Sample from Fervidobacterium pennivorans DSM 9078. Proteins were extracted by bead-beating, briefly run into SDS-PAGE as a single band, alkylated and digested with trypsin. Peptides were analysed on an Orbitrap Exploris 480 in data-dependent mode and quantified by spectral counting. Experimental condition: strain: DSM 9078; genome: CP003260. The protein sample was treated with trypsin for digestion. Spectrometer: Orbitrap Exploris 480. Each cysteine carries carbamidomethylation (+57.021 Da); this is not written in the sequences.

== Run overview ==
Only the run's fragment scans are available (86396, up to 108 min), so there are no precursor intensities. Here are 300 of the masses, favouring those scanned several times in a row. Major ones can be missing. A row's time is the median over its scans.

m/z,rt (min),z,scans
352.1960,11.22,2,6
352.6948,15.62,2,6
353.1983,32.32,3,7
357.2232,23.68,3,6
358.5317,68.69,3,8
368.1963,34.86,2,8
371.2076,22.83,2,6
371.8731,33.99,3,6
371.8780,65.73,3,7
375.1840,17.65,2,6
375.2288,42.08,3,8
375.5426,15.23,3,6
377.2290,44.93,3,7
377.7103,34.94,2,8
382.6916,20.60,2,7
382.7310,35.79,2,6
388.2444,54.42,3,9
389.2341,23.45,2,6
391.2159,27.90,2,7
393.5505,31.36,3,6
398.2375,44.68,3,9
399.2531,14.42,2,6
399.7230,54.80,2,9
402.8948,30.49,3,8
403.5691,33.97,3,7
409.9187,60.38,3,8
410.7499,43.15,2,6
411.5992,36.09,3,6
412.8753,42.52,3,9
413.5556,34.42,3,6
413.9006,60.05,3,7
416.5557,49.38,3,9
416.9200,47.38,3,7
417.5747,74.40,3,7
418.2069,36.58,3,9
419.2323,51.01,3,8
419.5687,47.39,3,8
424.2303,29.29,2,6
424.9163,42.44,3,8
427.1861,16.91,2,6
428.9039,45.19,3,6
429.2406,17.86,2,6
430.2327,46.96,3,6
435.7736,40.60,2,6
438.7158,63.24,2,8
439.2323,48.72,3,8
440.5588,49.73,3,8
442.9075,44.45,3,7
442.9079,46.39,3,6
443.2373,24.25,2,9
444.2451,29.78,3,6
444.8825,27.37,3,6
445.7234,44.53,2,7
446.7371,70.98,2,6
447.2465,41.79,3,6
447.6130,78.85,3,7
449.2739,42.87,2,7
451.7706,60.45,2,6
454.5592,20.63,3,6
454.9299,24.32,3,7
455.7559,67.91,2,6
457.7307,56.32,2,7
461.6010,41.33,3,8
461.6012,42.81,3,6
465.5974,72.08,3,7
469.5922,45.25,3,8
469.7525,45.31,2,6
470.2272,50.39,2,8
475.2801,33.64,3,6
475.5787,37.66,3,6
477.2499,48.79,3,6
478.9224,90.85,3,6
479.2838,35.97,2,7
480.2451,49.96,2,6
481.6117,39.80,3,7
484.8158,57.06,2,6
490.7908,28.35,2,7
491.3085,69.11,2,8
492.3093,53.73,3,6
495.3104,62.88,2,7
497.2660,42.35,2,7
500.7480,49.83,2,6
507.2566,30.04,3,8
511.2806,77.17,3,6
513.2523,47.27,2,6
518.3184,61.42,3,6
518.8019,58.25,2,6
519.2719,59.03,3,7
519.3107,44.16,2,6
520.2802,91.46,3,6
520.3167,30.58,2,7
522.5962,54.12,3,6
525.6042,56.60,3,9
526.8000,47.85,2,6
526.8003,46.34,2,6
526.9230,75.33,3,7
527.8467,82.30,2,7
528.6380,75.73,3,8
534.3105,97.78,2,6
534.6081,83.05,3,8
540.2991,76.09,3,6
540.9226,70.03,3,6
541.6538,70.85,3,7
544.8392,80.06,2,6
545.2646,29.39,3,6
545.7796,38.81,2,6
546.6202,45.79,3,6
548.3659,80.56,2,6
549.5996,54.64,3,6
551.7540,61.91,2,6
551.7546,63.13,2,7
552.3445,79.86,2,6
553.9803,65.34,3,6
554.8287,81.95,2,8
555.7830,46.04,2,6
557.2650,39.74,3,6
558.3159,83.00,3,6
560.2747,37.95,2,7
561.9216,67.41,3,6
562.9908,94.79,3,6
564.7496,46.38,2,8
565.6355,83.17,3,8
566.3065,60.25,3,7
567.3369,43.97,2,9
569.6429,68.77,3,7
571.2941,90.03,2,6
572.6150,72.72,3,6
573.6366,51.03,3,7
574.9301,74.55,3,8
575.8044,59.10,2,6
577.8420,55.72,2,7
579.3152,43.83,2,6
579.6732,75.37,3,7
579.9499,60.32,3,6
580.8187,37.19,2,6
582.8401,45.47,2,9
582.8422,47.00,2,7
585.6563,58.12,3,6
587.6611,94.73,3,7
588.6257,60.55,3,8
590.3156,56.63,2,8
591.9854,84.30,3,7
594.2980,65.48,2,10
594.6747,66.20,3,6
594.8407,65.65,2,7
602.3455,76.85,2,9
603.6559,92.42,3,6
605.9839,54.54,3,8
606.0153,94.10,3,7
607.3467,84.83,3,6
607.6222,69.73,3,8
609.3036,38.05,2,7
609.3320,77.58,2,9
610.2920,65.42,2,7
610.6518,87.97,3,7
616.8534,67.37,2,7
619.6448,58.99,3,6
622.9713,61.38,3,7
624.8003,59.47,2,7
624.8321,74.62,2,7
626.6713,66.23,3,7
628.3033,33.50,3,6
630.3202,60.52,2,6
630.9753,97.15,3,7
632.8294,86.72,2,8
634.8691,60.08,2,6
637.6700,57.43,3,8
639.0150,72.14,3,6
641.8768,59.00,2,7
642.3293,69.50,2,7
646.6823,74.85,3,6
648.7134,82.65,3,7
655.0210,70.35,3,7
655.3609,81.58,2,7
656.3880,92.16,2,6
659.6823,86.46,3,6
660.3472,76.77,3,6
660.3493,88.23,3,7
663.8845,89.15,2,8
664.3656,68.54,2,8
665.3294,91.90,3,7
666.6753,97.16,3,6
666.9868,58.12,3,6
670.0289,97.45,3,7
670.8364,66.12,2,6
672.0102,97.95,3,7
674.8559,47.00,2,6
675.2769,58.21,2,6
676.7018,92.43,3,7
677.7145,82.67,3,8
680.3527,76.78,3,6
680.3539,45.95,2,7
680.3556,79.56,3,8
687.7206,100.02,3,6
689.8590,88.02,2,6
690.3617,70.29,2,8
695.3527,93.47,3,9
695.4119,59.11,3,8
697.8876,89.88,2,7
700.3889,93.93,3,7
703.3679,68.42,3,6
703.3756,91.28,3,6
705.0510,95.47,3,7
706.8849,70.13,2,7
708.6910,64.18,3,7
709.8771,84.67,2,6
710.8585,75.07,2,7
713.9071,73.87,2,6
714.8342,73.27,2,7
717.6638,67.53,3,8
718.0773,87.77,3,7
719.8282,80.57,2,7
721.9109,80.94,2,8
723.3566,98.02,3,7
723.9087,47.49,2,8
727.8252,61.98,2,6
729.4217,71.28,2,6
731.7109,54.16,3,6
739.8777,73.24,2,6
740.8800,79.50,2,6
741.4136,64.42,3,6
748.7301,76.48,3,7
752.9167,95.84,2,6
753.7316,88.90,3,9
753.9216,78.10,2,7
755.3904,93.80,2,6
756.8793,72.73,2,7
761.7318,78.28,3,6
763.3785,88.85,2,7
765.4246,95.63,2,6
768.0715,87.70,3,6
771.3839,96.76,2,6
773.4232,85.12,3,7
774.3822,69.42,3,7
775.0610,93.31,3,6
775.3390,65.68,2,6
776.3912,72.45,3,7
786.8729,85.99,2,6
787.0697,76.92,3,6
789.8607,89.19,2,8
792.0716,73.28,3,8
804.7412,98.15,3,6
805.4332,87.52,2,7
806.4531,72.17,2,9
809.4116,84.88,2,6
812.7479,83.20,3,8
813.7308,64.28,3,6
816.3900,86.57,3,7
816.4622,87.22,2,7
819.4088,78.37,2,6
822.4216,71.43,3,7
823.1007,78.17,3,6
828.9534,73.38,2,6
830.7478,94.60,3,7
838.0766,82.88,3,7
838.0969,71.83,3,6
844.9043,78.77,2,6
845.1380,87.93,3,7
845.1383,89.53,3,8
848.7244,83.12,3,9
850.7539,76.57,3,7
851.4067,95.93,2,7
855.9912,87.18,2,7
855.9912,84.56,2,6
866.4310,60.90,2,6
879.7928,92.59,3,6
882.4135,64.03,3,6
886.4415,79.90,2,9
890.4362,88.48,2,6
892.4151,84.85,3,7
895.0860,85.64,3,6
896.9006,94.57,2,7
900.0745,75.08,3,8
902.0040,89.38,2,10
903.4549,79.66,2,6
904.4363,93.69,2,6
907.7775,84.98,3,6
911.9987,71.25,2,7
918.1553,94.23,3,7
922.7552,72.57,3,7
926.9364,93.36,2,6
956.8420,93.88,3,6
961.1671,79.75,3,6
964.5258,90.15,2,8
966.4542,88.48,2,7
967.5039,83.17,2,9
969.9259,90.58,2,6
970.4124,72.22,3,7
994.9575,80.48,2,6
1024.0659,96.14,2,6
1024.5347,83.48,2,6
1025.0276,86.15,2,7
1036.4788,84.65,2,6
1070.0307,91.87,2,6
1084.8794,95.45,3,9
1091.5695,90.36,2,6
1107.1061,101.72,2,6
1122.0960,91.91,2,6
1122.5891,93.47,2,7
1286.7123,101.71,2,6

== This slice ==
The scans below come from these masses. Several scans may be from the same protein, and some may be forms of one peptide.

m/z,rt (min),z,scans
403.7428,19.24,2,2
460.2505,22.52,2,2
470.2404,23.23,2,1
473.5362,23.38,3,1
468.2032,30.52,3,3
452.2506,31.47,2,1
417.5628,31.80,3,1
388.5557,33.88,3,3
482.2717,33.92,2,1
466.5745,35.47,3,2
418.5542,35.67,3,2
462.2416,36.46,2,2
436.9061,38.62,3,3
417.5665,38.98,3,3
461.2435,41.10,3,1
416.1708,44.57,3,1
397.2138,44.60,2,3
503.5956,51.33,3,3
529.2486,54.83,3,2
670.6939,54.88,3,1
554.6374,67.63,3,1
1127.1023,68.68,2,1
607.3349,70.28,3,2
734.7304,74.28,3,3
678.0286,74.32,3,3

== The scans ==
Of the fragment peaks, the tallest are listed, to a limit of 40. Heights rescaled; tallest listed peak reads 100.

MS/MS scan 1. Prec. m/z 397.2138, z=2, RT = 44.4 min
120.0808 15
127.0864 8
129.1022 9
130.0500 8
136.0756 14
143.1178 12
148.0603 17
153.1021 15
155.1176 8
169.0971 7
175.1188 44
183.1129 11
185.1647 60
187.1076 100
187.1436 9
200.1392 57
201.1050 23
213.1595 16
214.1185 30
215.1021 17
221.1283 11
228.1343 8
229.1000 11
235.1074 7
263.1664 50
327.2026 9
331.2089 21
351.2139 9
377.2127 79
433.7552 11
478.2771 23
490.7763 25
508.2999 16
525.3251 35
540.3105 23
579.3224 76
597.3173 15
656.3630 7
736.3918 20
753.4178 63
Peak assignments:
175.1188: y1 +R
331.2089: y3 +GV
478.2771: y4 +F
579.3224: y5 +T
215.1021: b2 +DV
187.1076: a2
120.0808: immonium F
Likeliest peptide: DVTFGVR
Probability: 0.95
From: Purine nucleoside phosphorylase (Ferpe_0172, H9U9Y0)

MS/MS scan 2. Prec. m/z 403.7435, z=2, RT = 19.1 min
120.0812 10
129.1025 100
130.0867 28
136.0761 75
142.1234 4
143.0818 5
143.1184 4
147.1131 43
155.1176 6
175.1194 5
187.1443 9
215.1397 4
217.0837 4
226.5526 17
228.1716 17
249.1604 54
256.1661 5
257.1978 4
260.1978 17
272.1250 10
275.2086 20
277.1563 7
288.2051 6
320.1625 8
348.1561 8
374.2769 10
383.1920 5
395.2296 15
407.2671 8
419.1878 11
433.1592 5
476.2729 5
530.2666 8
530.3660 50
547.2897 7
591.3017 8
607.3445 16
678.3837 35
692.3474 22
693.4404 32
Peak assignments:
147.1131: y1 +K
260.1978: y2 +I
407.2671: y3 +F
607.3445: y5 +AE
678.3837: y6 +A
547.2897: b5
129.1025: y1-H2O
130.0867: y1-NH3
383.1920: b4-NH3
530.2666: b5-NH3
395.2296: prec-NH3++
272.1250: AAE internal
348.1561: AEF internal
120.0812: immonium F
Likeliest peptide: KAAEFIK
Probability: 0.99
From: Purine nucleoside phosphorylase (Ferpe_0172, H9U9Y0)

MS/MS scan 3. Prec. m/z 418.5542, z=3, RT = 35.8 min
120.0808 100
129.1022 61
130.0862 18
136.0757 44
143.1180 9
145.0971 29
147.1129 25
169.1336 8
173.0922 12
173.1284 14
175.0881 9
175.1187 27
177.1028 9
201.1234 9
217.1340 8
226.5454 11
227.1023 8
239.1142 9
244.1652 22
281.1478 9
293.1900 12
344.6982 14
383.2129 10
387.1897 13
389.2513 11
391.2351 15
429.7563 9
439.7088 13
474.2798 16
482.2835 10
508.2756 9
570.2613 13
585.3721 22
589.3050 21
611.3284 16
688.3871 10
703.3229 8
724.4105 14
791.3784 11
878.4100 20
Peak assignments:
175.1187: y1 +R
383.2129: y3 +AH
482.2835: y4 +V
611.3284: y5 +E
724.4105: y6 +L
173.0922: b2 +TA
145.0971: a2
Likeliest peptide: TAEEVLEVAHR
Probability: 0.99
From: Purine nucleoside phosphorylase (Ferpe_0172, H9U9Y0)

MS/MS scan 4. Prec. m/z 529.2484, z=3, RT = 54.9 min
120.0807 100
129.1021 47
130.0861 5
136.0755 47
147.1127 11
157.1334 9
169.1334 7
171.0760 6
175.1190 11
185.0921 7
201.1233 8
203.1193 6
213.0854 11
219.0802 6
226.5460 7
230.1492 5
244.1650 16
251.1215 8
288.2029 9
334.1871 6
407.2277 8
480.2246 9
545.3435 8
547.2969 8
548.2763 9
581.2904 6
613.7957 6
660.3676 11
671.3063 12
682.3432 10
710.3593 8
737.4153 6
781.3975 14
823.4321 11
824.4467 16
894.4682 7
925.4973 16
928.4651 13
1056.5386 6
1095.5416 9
Peak assignments:
175.1190: y1 +R
288.2029: y2 +L
545.3435: y4 +KE
660.3676: y5 +D
823.4321: y6 +Y
894.4682: y7 +A
1095.5416: y9 +SN
548.2763: y9++
613.7957: y10++ +M
671.3063: y11++ +D
480.2246: y12+++ +P
185.0921: PD-CO internal
213.0854: PD internal
219.0802: MS internal
120.0807: immonium F
136.0755: immonium Y
Likeliest peptide: FPDMSNAYDKELR
Probability: 0.99
From: Purine nucleoside phosphorylase (Ferpe_0172, H9U9Y0)

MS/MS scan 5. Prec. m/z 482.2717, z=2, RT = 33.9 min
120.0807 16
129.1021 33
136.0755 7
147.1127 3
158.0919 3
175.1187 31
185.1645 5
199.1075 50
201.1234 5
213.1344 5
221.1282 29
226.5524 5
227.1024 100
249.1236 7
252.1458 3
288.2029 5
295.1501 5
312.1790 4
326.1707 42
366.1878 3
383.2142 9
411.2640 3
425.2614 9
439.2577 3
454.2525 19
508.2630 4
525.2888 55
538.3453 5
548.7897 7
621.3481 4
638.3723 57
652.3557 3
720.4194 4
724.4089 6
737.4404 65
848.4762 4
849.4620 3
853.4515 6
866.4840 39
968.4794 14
Peak assignments:
175.1187: y1 +R
312.1790: y2 +H
383.2142: y3 +A
454.2525: y4 +A
525.2888: y5 +A
638.3723: y6 +I
737.4404: y7 +V
866.4840: y8 +E
227.1024: b2 +PE
326.1707: b3 +V
439.2577: b4 +I
158.0919: y1-NH3
295.1501: y2-NH3
366.1878: y3-NH3
508.2630: y5-NH3
621.3481: y6-NH3
720.4194: y7-NH3
848.4762: y8-H2O
849.4620: y8-NH3
199.1075: a2
Likeliest peptide: PEVIAAAHR
Probability: 0.99
From: Purine nucleoside phosphorylase (Ferpe_0172, H9U9Y0)

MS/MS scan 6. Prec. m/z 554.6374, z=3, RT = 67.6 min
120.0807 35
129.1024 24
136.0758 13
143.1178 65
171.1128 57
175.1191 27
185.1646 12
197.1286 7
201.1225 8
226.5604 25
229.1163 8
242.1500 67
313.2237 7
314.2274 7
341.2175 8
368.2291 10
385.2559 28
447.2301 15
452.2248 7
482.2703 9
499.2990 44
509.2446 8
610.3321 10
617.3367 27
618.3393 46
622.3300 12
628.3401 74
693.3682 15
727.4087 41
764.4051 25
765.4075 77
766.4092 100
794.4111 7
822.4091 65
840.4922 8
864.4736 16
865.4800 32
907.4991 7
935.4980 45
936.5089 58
Peak assignments:
175.1191: y1 +R
385.2559: y3 +PI
499.2990: y4 +N
628.3401: y5 +E
727.4087: y6 +V
840.4922: y7 +I
452.2248: b5
509.2446: b6 +G
622.3300: b7 +I
693.3682: b8 +A
822.4091: b9 +E
935.4980: b10 +I
368.2291: y3-NH3
482.2703: y4-NH3
610.3321: y5-H2O
794.4111: a9
907.4991: a10
242.1500: GIA internal
Likeliest peptide: GSGLHGIAEIVENPIR
Probability: 0.99
From: Purine nucleoside phosphorylase (Ferpe_0172, H9U9Y0)

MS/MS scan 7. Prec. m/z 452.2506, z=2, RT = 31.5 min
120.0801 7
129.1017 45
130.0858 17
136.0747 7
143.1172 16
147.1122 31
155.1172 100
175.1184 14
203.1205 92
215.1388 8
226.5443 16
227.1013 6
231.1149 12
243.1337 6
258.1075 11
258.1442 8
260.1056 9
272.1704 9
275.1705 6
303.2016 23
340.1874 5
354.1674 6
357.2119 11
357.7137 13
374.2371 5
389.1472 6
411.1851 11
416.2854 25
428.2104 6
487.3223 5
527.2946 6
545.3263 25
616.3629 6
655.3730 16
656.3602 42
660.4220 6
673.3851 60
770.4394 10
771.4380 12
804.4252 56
Peak assignments:
147.1122: y1 +K
303.2016: y3 +GV
416.2854: y4 +L
545.3263: y5 +E
673.3851: y6 +Q
804.4252: y7 +M
231.1149: b2 +VM
129.1017: y1-H2O
130.0858: y1-NH3
655.3730: y6-H2O
656.3602: y6-NH3
203.1205: a2
215.1388: EL-CO internal
243.1337: EL internal
258.1075: QE internal
260.1056: MQ internal
389.1472: MQE internal
428.2104: QELG internal
Likeliest peptide: VMQELGVK
Probability: 0.99
From: Purine nucleoside phosphorylase (Ferpe_0172, H9U9Y0)
Probably co-isolated: MGPELVQK (2+), giving y2 275.1705, y3 374.2371, y4 487.3223, y5 616.3629, y7 770.4394

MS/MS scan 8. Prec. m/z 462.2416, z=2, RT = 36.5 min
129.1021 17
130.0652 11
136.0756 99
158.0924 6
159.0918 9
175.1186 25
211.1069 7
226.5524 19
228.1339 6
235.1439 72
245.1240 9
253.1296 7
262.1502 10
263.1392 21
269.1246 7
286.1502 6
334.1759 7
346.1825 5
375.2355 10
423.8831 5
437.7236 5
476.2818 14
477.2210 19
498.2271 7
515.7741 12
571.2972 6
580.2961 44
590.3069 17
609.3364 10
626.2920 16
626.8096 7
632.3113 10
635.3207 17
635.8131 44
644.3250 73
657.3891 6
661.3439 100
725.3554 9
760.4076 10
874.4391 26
Peak assignments:
175.1186: y1 +R
346.1825: y3 +NG
477.2210: y4 +M
590.3069: y5 +L
661.3439: y6 +A
760.4076: y7 +V
263.1392: b2 +YV
334.1759: b3 +A
158.0924: y1-NH3
235.1439: a2
136.0756: immonium Y
Likeliest peptide: YVALMNGR
Probability: 0.99
From: Purine nucleoside phosphorylase (Ferpe_0172, H9U9Y0)

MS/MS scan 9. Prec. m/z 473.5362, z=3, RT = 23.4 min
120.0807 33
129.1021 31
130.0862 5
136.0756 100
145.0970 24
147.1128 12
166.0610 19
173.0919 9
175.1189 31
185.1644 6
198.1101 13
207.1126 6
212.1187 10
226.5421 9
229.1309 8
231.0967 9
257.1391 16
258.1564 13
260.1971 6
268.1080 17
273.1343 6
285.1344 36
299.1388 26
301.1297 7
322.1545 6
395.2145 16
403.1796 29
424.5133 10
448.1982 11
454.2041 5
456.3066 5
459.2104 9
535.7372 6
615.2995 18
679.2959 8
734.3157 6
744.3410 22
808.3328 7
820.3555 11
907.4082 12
Peak assignments:
175.1189: y1 +R
322.1545: y2 +M[Oxidation]
459.2104: y3 +H
679.2959: y5 +GY
808.3328: y6 +E
424.5133: y9+++ +HYY
285.1344: b2 +FH
448.1982: b3 +Y
258.1564: y2-CH4SO
395.2145: y3-CH4SO
615.2995: y5-CH4SO
744.3410: y6-CH4SO
907.4082: y7-CH4SO
257.1391: a2
273.1343: HY-CO internal
301.1297: HY internal
120.0807: immonium F
136.0756: immonium Y
Likeliest peptide: FHYYEGYHM[Oxidation]R
Probability: 0.99
From: Purine nucleoside phosphorylase (Ferpe_0172, H9U9Y0)

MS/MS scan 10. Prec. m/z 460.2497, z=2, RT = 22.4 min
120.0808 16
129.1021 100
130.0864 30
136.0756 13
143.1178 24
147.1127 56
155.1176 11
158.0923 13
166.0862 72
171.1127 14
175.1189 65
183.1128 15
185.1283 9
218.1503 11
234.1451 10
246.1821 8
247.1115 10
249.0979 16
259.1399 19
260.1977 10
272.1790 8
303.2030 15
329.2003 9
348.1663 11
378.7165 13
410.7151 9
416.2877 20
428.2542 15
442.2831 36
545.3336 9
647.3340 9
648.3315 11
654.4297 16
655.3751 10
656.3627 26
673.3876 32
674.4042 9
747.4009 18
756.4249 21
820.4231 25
Compared with scan 7, the neutral mass is about 16.00 Da heavier. Recurring here: that scan's y1, y3, y4, y5 and y6. Moved by the same mass: scan 7's b2 to 247.1115, y7 to 820.4231.
Peak assignments:
147.1127: y1 +K
246.1821: y2 +V
303.2030: y3 +G
416.2877: y4 +L
545.3336: y5 +E
673.3876: y6 +Q
820.4231: y7 +M[Oxidation]
410.7151: y7++
247.1115: b2 +VM[Oxidation]
129.1021: y1-H2O
130.0864: y1-NH3
655.3751: y6-H2O
656.3627: y6-NH3
756.4249: y7-CH4SO
378.7165: y7-CH4SO++
183.1128: b2-CH4SO
428.2542: prec-CH4SO++
Likeliest peptide: VM[Oxidation]QELGVK
Probability: 0.99
From: Purine nucleoside phosphorylase (Ferpe_0172, H9U9Y0)

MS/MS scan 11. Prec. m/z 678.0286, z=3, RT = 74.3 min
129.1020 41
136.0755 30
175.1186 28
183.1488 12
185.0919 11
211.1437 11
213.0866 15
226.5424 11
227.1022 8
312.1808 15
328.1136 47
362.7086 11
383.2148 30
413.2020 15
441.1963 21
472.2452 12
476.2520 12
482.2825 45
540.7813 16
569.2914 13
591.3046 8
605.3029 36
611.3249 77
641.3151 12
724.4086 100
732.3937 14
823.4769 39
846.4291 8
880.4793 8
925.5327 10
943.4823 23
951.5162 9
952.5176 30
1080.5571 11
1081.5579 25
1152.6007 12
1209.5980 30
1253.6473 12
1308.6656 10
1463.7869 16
Against scan 3, the neutral mass is about 778.42 Da heavier. Shared peaks include that scan's y1, y3, y4, y5 and y6. Moved by the same mass: that scan's b2 to 951.5162 (b9 here).
Peak assignments:
175.1186: y1 +R
312.1808: y2 +H
383.2148: y3 +A
482.2825: y4 +V
611.3249: y5 +E
724.4086: y6 +L
362.7086: y6++
823.4769: y7 +V
952.5176: y8 +E
1081.5579: y9 +E
1152.6007: y10 +A
1253.6473: y11 +T
1463.7869: y13 +PL
732.3937: y13++
213.0866: b2 +PD
328.1136: b3 +D
441.1963: b4 +L
569.2914: b5 +K
880.4793: b8 +PLT
951.5162: b9 +A
1080.5571: b10 +E
540.7813: b10++
1209.5980: b11 +E
605.3029: b11++
1308.6656: b12 +V
185.0919: a2
413.2020: a4
183.1488: PL-CO internal
211.1437: PL internal
641.3151: PLTAEE internal
Likeliest peptide: PDDLKPLTAEEVLEVAHR
Probability: 0.99
From: Purine nucleoside phosphorylase (Ferpe_0172, H9U9Y0)

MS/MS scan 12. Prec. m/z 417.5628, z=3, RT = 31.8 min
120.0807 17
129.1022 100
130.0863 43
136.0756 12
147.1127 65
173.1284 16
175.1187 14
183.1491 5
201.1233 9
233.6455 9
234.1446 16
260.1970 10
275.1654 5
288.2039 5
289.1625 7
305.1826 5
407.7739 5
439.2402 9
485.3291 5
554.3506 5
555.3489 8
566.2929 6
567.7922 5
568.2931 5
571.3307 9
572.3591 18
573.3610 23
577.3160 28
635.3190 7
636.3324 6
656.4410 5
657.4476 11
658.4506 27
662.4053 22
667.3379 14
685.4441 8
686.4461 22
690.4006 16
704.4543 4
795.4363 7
Peak assignments:
175.1187: y1 +R
566.2929: y4 +YVE
667.3379: y5 +T
795.4363: y6 +K
567.7922: y9-NH3++
136.0756: immonium Y
568.2931: y9-NH3++ 13C
Likeliest peptide: VQDIKTYVER
Probability: 0.90
From: Purine nucleoside phosphorylase (Ferpe_0172, H9U9Y0)

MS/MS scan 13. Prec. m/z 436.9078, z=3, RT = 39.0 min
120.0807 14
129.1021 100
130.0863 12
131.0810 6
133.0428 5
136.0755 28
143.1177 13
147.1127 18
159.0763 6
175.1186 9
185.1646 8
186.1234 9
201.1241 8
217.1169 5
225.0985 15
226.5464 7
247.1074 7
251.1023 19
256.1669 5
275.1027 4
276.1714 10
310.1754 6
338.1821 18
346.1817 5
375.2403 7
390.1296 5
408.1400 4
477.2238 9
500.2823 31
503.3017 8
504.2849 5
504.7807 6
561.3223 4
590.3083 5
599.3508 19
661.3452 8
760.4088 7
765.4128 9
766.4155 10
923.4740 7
Compared with scan 8, the neutral mass is about 385.23 Da heavier. Recurring here: that scan's y1, y3, y4, y5, y6 and y7.
Peak assignments:
175.1186: y1 +R
346.1817: y3 +NG
477.2238: y4 +M
590.3083: y5 +L
661.3452: y6 +A
760.4088: y7 +V
923.4740: y8 +Y
201.1241: b2 +IS
136.0755: immonium Y
Likeliest peptide: ISGKYVALMNGR
Probability: 0.99
From: Purine nucleoside phosphorylase (Ferpe_0172, H9U9Y0)

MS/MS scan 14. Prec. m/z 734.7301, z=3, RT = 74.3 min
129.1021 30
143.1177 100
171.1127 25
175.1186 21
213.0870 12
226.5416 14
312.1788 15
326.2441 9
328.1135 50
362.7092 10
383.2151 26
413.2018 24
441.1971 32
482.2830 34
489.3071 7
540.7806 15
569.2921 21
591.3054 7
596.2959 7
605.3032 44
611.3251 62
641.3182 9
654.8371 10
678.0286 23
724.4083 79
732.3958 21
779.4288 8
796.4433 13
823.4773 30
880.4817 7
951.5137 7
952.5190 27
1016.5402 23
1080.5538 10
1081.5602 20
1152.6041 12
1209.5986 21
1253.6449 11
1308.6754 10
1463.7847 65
Against scan 11, this peptide measures about 170.10 Da heavier. Shared peaks include scan 11's y6++, y7, y8, y9, y10, y11, y13 and y13++.
Peak assignments:
175.1186: y1 +R
312.1788: y2 +H
383.2151: y3 +A
482.2830: y4 +V
611.3251: y5 +E
724.4083: y6 +L
362.7092: y6++
823.4773: y7 +V
952.5190: y8 +E
1081.5602: y9 +E
1152.6041: y10 +A
1253.6449: y11 +T
1463.7847: y13 +PL
732.3958: y13++
1016.5402: y18++
678.0286: y18+++
171.1127: b2 +AV
143.1177: a2
213.0870: PD internal
328.1135: PDD internal
441.1971: PDDL internal
569.2921: PDDLK internal
641.3182: PLTAEE internal
Likeliest peptide: AVPDDLKPLTAEEVLEVAHR
Probability: 0.99
From: Purine nucleoside phosphorylase (Ferpe_0172, H9U9Y0)

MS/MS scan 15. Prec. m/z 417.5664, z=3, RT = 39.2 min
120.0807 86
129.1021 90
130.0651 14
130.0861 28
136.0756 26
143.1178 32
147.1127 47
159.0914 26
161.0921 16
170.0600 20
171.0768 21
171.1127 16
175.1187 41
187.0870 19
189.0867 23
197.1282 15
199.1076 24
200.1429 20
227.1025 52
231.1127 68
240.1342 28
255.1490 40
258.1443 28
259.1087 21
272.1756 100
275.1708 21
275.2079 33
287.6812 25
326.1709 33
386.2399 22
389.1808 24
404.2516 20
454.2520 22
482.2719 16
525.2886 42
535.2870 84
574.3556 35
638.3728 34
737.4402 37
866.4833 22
Relative to scan 5, the neutral mass is about 287.15 Da heavier. The peaks in common include that scan's y1, y4, y5, y6, y7 and y8.
Peak assignments:
175.1187: y1 +R
454.2520: y4 +AAH
525.2886: y5 +A
638.3728: y6 +I
737.4402: y7 +V
866.4833: y8 +E
482.2719: y9++ +P
189.0867: b2 +ST
171.0768: b2-H2O
161.0921: a2
Likeliest peptide: STVPEVIAAAHR
Probability: 0.99
From: Purine nucleoside phosphorylase (Ferpe_0172, H9U9Y0)

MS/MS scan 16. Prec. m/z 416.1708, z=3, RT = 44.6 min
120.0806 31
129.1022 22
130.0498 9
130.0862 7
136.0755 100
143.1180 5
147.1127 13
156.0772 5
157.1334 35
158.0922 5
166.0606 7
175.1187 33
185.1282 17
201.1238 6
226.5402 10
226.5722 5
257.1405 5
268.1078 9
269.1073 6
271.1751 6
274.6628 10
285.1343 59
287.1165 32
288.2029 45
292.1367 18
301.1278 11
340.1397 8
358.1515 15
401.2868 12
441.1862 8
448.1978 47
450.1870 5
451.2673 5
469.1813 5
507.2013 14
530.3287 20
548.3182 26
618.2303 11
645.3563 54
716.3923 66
Compared with scan 9, this peptide measures about 172.10 Da lighter. The peaks in common include scan 9's b2 and b3. Moved by the same mass: that scan's y3 to 287.1165 (y2 here), y5 to 507.2013 (y4 here).
Peak assignments:
287.1165: y2 +HM
507.2013: y4 +GY
285.1343: b2 +FH
448.1978: b3 +Y
269.1073: y2-H2O
618.2303: y5-H2O
257.1405: a2
358.1515: GYH internal
120.0806: immonium F
136.0755: immonium Y
Likeliest peptide: FHYYEGYHM
Probability: 0.99
From: Purine nucleoside phosphorylase (Ferpe_0172, H9U9Y0)

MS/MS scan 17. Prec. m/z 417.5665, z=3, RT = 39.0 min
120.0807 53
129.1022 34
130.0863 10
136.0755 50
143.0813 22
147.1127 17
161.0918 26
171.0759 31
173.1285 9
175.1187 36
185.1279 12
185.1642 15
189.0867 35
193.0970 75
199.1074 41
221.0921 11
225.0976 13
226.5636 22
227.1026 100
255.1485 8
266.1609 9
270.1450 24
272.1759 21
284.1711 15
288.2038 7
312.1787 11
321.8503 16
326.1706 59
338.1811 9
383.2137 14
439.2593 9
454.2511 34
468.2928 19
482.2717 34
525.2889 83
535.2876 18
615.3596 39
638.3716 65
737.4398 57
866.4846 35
The same precursor as scan 15 and at about the same time. Shared peaks include scan 15's b2, y1, y4, y5, y6, y7, y8 and y9++.
Peak assignments:
175.1187: y1 +R
312.1787: y2 +H
383.2137: y3 +A
454.2511: y4 +A
525.2889: y5 +A
638.3716: y6 +I
737.4398: y7 +V
866.4846: y8 +E
482.2717: y9++ +P
321.8503: y9+++
189.0867: b2 +ST
171.0759: b2-H2O
270.1450: b3-H2O
161.0918: a2
143.0813: AA internal
185.1279: IA internal
199.1074: PE-CO internal
227.1026: PE internal
326.1706: VPE internal
Likeliest peptide: STVPEVIAAAHR
Probability: 0.99
From: Purine nucleoside phosphorylase (Ferpe_0172, H9U9Y0)

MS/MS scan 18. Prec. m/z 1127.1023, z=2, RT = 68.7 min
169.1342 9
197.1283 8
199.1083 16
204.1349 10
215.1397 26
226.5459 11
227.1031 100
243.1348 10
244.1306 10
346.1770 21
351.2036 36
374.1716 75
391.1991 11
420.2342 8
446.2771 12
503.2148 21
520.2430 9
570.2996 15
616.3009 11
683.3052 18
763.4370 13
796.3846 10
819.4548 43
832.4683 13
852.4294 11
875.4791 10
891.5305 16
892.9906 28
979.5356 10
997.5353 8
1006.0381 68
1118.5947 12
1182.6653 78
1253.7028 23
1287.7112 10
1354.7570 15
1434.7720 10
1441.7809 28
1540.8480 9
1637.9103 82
Peak assignments:
204.1349: y2 +GK
351.2036: y3 +F
763.4370: y7
891.5305: y8 +K
1182.6653: y11 +PGH
1253.7028: y12 +A
1354.7570: y13 +T
1441.7809: y14 +S
1540.8480: y15 +V
1637.9103: y16 +P
819.4548: y16++
892.9906: y17++ +F
1006.0381: y19++ +PE
243.1348: b2 +EI
616.3009: b5 +PEF
446.2771: y4-H2O
215.1397: a2
1118.5947: prec-NH3++
169.1342: PV-CO internal
197.1283: PV internal
199.1083: PE-CO internal
227.1031: PE internal
374.1716: PEF internal
420.2342: PGHK internal
Likeliest peptide: EIPEFPVSTAPGHKGELIFGK
Probability: 0.99
From: Purine nucleoside phosphorylase (Ferpe_0172, H9U9Y0)

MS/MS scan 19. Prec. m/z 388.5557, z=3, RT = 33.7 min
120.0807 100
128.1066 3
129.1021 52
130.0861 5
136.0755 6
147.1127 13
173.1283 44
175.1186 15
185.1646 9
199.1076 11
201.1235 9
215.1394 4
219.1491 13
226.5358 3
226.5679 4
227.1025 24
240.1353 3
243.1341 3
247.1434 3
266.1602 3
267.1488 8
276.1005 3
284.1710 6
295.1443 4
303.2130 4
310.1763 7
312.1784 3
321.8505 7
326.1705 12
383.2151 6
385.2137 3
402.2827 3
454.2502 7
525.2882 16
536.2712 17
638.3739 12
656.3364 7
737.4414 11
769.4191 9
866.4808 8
Against scan 15, this peptide measures about 87.03 Da lighter. The peaks in common include that scan's y1, y4, y5, y6, y7 and y8.
Peak assignments:
175.1186: y1 +R
312.1784: y2 +H
383.2151: y3 +A
454.2502: y4 +A
525.2882: y5 +A
638.3739: y6 +I
737.4414: y7 +V
866.4808: y8 +E
321.8505: y9+++ +P
201.1235: b2 +TV
173.1283: a2
326.1705: VPE internal
Likeliest peptide: TVPEVIAAAHR
Probability: 0.99
From: Purine nucleoside phosphorylase (Ferpe_0172, H9U9Y0)

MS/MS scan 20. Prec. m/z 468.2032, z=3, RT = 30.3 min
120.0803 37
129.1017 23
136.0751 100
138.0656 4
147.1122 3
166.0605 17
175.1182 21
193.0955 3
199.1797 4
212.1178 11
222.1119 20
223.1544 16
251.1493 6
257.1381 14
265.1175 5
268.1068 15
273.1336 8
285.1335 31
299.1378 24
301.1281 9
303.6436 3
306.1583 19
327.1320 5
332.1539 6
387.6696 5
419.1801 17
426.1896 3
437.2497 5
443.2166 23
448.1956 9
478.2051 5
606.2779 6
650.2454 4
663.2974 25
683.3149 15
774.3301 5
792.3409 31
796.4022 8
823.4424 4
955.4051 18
Relative to scan 9, the neutral mass is about 16.00 Da lighter. Recurring here: that scan's b2, b3 and y1. Moved by the same mass, divided by the ion's charge: scan 9's y2 to 306.1583, y3 to 443.2166, y5 to 663.2974, y6 to 792.3409, y9+++ to 419.1801.
Peak assignments:
175.1182: y1 +R
306.1583: y2 +M
443.2166: y3 +H
222.1119: y3++
606.2779: y4 +Y
303.6436: y4++
663.2974: y5 +G
332.1539: y5++
792.3409: y6 +E
955.4051: y7 +Y
478.2051: y7++
419.1801: y9+++ +HY
285.1335: b2 +FH
448.1956: b3 +Y
426.1896: y3-NH3
774.3301: y6-H2O
387.6696: y6-H2O++
257.1381: a2
273.1336: HY-CO internal
299.1378: YY-CO internal
301.1281: HY internal
327.1320: YY internal
120.0803: immonium F
136.0751: immonium Y
Likeliest peptide: FHYYEGYHMR
Probability: 0.99
From: Purine nucleoside phosphorylase (Ferpe_0172, H9U9Y0)

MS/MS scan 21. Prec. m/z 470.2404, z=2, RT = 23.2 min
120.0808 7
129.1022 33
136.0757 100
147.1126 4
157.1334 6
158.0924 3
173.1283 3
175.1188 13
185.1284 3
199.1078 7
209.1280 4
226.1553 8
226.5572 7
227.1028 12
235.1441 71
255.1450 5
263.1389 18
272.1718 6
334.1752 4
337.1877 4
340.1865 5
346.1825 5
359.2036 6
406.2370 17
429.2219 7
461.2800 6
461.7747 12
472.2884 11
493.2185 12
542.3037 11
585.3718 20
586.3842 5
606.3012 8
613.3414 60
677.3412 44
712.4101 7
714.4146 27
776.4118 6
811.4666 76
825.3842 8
Relative to scan 8, this peptide measures about 16.00 Da heavier. Shared peaks include scan 8's b2, b3, y1 and y3. Moved by the same mass: scan 8's y4 to 493.2185, y5 to 606.3012, y6 to 677.3412, y7 to 776.4118.
Peak assignments:
175.1188: y1 +R
346.1825: y3 +NG
493.2185: y4 +M[Oxidation]
606.3012: y5 +L
677.3412: y6 +A
776.4118: y7 +V
263.1389: b2 +YV
334.1752: b3 +A
158.0924: y1-NH3
429.2219: y4-CH4SO
542.3037: y5-CH4SO
613.3414: y6-CH4SO
712.4101: y7-CH4SO
235.1441: a2
157.1334: AL-CO internal
185.1284: AL internal
136.0757: immonium Y
Likeliest peptide: YVALM[Oxidation]NGR
Probability: 0.99
From: Purine nucleoside phosphorylase (Ferpe_0172, H9U9Y0)
Probably co-isolated: KPELLSPR (2+), giving b2 226.1553, y2 272.1718, y3 359.2036, y4 472.2884, y5 585.3718, y6 714.4146, y7 811.4666

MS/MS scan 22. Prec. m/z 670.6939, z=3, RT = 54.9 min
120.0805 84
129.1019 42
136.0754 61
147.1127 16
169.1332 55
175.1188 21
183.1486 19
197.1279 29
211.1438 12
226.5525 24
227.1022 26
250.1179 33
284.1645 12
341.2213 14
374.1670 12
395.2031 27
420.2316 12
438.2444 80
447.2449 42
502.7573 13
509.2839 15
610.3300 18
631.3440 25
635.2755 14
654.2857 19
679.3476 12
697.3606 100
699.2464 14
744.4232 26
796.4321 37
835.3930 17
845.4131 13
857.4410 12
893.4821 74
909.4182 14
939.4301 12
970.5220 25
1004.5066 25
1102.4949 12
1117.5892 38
Peak assignments:
147.1127: y1 +K
438.2444: y4 +PGH
509.2839: y5 +A
610.3300: y6 +T
697.3606: y7 +S
796.4321: y8 +V
893.4821: y9 +P
447.2449: y9++
211.1438: b2 +IP
631.3440: b5 +YKE
744.4232: b6 +I
970.5220: b8 +PE
1117.5892: b9 +F
129.1019: y1-H2O
420.2316: y4-H2O
679.3476: y7-H2O
183.1486: a2
169.1332: PV-CO internal
197.1279: PV internal
227.1022: PE internal
120.0805: immonium F
136.0754: immonium Y
Likeliest peptide: IPYKEIPEFPVSTAPGHK
Probability: 0.99
From: Purine nucleoside phosphorylase (Ferpe_0172, H9U9Y0)

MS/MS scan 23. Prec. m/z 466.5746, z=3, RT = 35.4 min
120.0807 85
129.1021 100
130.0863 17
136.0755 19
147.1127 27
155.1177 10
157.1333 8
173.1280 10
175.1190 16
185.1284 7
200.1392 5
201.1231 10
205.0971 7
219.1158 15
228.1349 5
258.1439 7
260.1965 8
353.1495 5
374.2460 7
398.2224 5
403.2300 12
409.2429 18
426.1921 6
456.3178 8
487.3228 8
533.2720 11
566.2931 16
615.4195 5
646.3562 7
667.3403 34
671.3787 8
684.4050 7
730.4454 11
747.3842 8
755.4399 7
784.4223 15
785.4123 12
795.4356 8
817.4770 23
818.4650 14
Compared with scan 12, this peptide measures about 147.04 Da heavier. Recurring here: that scan's y1, y4, y5 and y6.
Peak assignments:
175.1190: y1 +R
403.2300: y3 +VE
566.2931: y4 +Y
667.3403: y5 +T
795.4356: y6 +K
398.2224: y6++
219.1158: a2
136.0755: immonium Y
Likeliest peptide: M[Oxidation]VQDIKTYVER
Probability: 0.99
From: Purine nucleoside phosphorylase (Ferpe_0172, H9U9Y0)

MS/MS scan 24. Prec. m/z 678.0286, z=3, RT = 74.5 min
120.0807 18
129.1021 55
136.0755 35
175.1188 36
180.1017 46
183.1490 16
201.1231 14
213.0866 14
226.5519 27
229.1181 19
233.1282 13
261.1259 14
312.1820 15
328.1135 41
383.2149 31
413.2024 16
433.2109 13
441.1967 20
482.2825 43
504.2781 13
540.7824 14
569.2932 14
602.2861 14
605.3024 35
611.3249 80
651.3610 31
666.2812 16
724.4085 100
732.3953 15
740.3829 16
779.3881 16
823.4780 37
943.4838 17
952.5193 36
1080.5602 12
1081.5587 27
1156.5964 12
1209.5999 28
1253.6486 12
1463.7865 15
The same precursor as scan 11 and at about the same time. The peaks in common include that scan's y5, y6, y7, y8, y9, y11, y13 and y13++.
Peak assignments:
175.1188: y1 +R
383.2149: y3 +AH
482.2825: y4 +V
611.3249: y5 +E
724.4085: y6 +L
823.4780: y7 +V
952.5193: y8 +E
1081.5587: y9 +E
1253.6486: y11 +TA
1463.7865: y13 +PL
732.3953: y13++
213.0866: b2 +PD
328.1135: b3 +D
441.1967: b4 +L
569.2932: b5 +K
1080.5602: b10
540.7824: b10++
1209.5999: b11 +E
605.3024: b11++
413.2024: a4
201.1231: DL-CO internal
229.1181: DL internal
Likeliest peptide: PDDLKPLTAEEVLEVAHR
Probability: 0.99
From: Purine nucleoside phosphorylase (Ferpe_0172, H9U9Y0)

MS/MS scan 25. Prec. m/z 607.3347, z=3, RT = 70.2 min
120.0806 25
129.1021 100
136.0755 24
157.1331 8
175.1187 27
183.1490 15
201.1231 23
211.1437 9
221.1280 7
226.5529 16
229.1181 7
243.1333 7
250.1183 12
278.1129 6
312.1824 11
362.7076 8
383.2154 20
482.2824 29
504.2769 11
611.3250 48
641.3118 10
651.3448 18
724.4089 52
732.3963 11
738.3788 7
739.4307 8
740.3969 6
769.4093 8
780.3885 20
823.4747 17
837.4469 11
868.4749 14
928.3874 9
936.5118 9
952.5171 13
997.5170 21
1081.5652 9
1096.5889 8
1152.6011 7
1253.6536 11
Against scan 11, the neutral mass is about 212.08 Da lighter. Recurring here: scan 11's y6, y6++, y7, y8, y9, y10, y11 and y13++. Moved by the same mass: scan 11's b4 to 229.1181 (b2 here), b9 to 739.4307 (b7 here), b10 to 868.4749 (b8 here), b11 to 997.5170 (b9 here), b12 to 1096.5889 (b10 here).
Peak assignments:
175.1187: y1 +R
383.2154: y3 +AH
482.2824: y4 +V
611.3250: y5 +E
724.4089: y6 +L
362.7076: y6++
823.4747: y7 +V
952.5171: y8 +E
1081.5652: y9 +E
1152.6011: y10 +A
1253.6536: y11 +T
732.3963: y13++ +PL
229.1181: b2 +DL
739.4307: b7
868.4749: b8 +E
997.5170: b9 +E
1096.5889: b10 +V
201.1231: a2
183.1490: PL-CO internal
211.1437: PL internal
243.1333: LE internal
641.3118: PLTAEE internal
Likeliest peptide: DLKPLTAEEVLEVAHR
Probability: 0.99
From: Purine nucleoside phosphorylase (Ferpe_0172, H9U9Y0)

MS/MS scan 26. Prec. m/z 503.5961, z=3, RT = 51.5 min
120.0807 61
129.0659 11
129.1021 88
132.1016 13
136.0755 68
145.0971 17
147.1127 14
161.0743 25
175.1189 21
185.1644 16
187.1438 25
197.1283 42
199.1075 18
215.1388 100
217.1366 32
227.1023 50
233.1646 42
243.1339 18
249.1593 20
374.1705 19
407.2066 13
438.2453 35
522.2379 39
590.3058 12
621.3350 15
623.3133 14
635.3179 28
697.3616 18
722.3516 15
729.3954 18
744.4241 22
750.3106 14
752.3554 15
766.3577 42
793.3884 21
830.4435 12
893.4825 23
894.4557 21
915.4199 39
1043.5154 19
Compared with scan 22, the neutral mass is about 501.29 Da lighter. The peaks in common include scan 22's y1, y4, y7 and y9. Shifted by that mass: that scan's b6 to 243.1339 (b2 here).
Peak assignments:
147.1127: y1 +K
438.2453: y4 +PGH
697.3616: y7 +STA
893.4825: y9 +PV
243.1339: b2 +EI
129.1021: y1-H2O
215.1388: a2
374.1705: PEF internal
120.0807: immonium F
Likeliest peptide: EIPEFPVSTAPGHK
Probability: 0.90
From: Purine nucleoside phosphorylase (Ferpe_0172, H9U9Y0)
Probably co-isolated: GMYIKYEGDIYR (3+), giving y1 175.1189, y5 623.3133, y6 752.3554, y7 915.4199, y8 1043.5154

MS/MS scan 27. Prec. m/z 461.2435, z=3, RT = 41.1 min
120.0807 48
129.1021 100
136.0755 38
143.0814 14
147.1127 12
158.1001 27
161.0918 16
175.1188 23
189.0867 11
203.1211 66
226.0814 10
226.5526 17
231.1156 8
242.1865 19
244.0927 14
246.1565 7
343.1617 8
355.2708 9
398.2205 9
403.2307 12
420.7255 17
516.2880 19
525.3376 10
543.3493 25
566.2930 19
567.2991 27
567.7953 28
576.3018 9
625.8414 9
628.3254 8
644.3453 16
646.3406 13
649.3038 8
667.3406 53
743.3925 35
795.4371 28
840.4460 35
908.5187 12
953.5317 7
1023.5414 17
Compared with scan 23, this peptide measures about 15.99 Da lighter. The peaks in common include that scan's y1, y3, y4, y5, y6 and y6++.
Peak assignments:
175.1188: y1 +R
403.2307: y3 +VE
566.2930: y4 +Y
667.3406: y5 +T
795.4371: y6 +K
398.2205: y6++
908.5187: y7 +I
1023.5414: y8 +D
576.3018: y9++ +Q
625.8414: y10++ +V
231.1156: b2 +MV
567.2991: y9-H2O++
567.7953: y9-NH3++
203.1211: a2
242.1865: IK internal
244.0927: QD internal
343.1617: VQD internal
136.0755: immonium Y
Likeliest peptide: MVQDIKTYVER
Probability: 0.99
From: Purine nucleoside phosphorylase (Ferpe_0172, H9U9Y0)
Probably co-isolated: STLKLPPEEQLK (3+), giving y1 147.1127, b2 189.0867, b5 543.3493, y5 646.3406, y6 743.3925, y7 840.4460, y8 953.5317

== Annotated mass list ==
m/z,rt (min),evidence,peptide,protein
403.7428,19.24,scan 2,KAAEFIK,Purine nucleoside phosphorylase (H9U9Y0)
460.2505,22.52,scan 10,VM[Oxidation]QELGVK,Purine nucleoside phosphorylase (H9U9Y0)
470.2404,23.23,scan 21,YVALM[Oxidation]NGR,Purine nucleoside phosphorylase (H9U9Y0)
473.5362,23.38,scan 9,FHYYEGYHM[Oxidation]R,Purine nucleoside phosphorylase (H9U9Y0)
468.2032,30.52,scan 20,FHYYEGYHMR,Purine nucleoside phosphorylase (H9U9Y0)
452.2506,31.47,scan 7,VMQELGVK,Purine nucleoside phosphorylase (H9U9Y0)
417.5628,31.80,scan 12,VQDIKTYVER,Purine nucleoside phosphorylase (H9U9Y0)
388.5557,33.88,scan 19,TVPEVIAAAHR,Purine nucleoside phosphorylase (H9U9Y0)
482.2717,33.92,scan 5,PEVIAAAHR,Purine nucleoside phosphorylase (H9U9Y0)
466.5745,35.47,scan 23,M[Oxidation]VQDIKTYVER,Purine nucleoside phosphorylase (H9U9Y0)
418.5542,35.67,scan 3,TAEEVLEVAHR,Purine nucleoside phosphorylase (H9U9Y0)
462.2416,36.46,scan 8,YVALMNGR,Purine nucleoside phosphorylase (H9U9Y0)
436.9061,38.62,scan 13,ISGKYVALMNGR,Purine nucleoside phosphorylase (H9U9Y0)
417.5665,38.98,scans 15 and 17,STVPEVIAAAHR,Purine nucleoside phosphorylase (H9U9Y0)
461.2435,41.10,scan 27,MVQDIKTYVER,Purine nucleoside phosphorylase (H9U9Y0)
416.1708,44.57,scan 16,FHYYEGYHM,Purine nucleoside phosphorylase (H9U9Y0)
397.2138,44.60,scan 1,DVTFGVR,Purine nucleoside phosphorylase (H9U9Y0)
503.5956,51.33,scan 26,EIPEFPVSTAPGHK,Purine nucleoside phosphorylase (H9U9Y0)
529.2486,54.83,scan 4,FPDMSNAYDKELR,Purine nucleoside phosphorylase (H9U9Y0)
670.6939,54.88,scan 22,IPYKEIPEFPVSTAPGHK,Purine nucleoside phosphorylase (H9U9Y0)
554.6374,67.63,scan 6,GSGLHGIAEIVENPIR,Purine nucleoside phosphorylase (H9U9Y0)
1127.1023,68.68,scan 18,EIPEFPVSTAPGHKGELIFGK,Purine nucleoside phosphorylase (H9U9Y0)
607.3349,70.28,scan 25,DLKPLTAEEVLEVAHR,Purine nucleoside phosphorylase (H9U9Y0)
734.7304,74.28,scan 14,AVPDDLKPLTAEEVLEVAHR,Purine nucleoside phosphorylase (H9U9Y0)
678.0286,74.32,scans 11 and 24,PDDLKPLTAEEVLEVAHR,Purine nucleoside phosphorylase (H9U9Y0)

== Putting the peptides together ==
- Scans 1, 2, 3, 4, 5, 6, 7, 8, 9, 10, 11, 12, 13, 14, 15, 16, 17, 18, 19, 20, 21, 22, 23, 24, 25, 26 and 27: 21 peptides of Purine nucleoside phosphorylase (Ferpe_0172, H9U9Y0). These scans cover residues 1-11, 14-20, 34-111, 158-170, 217-228 and 242-261 of its 277 residues.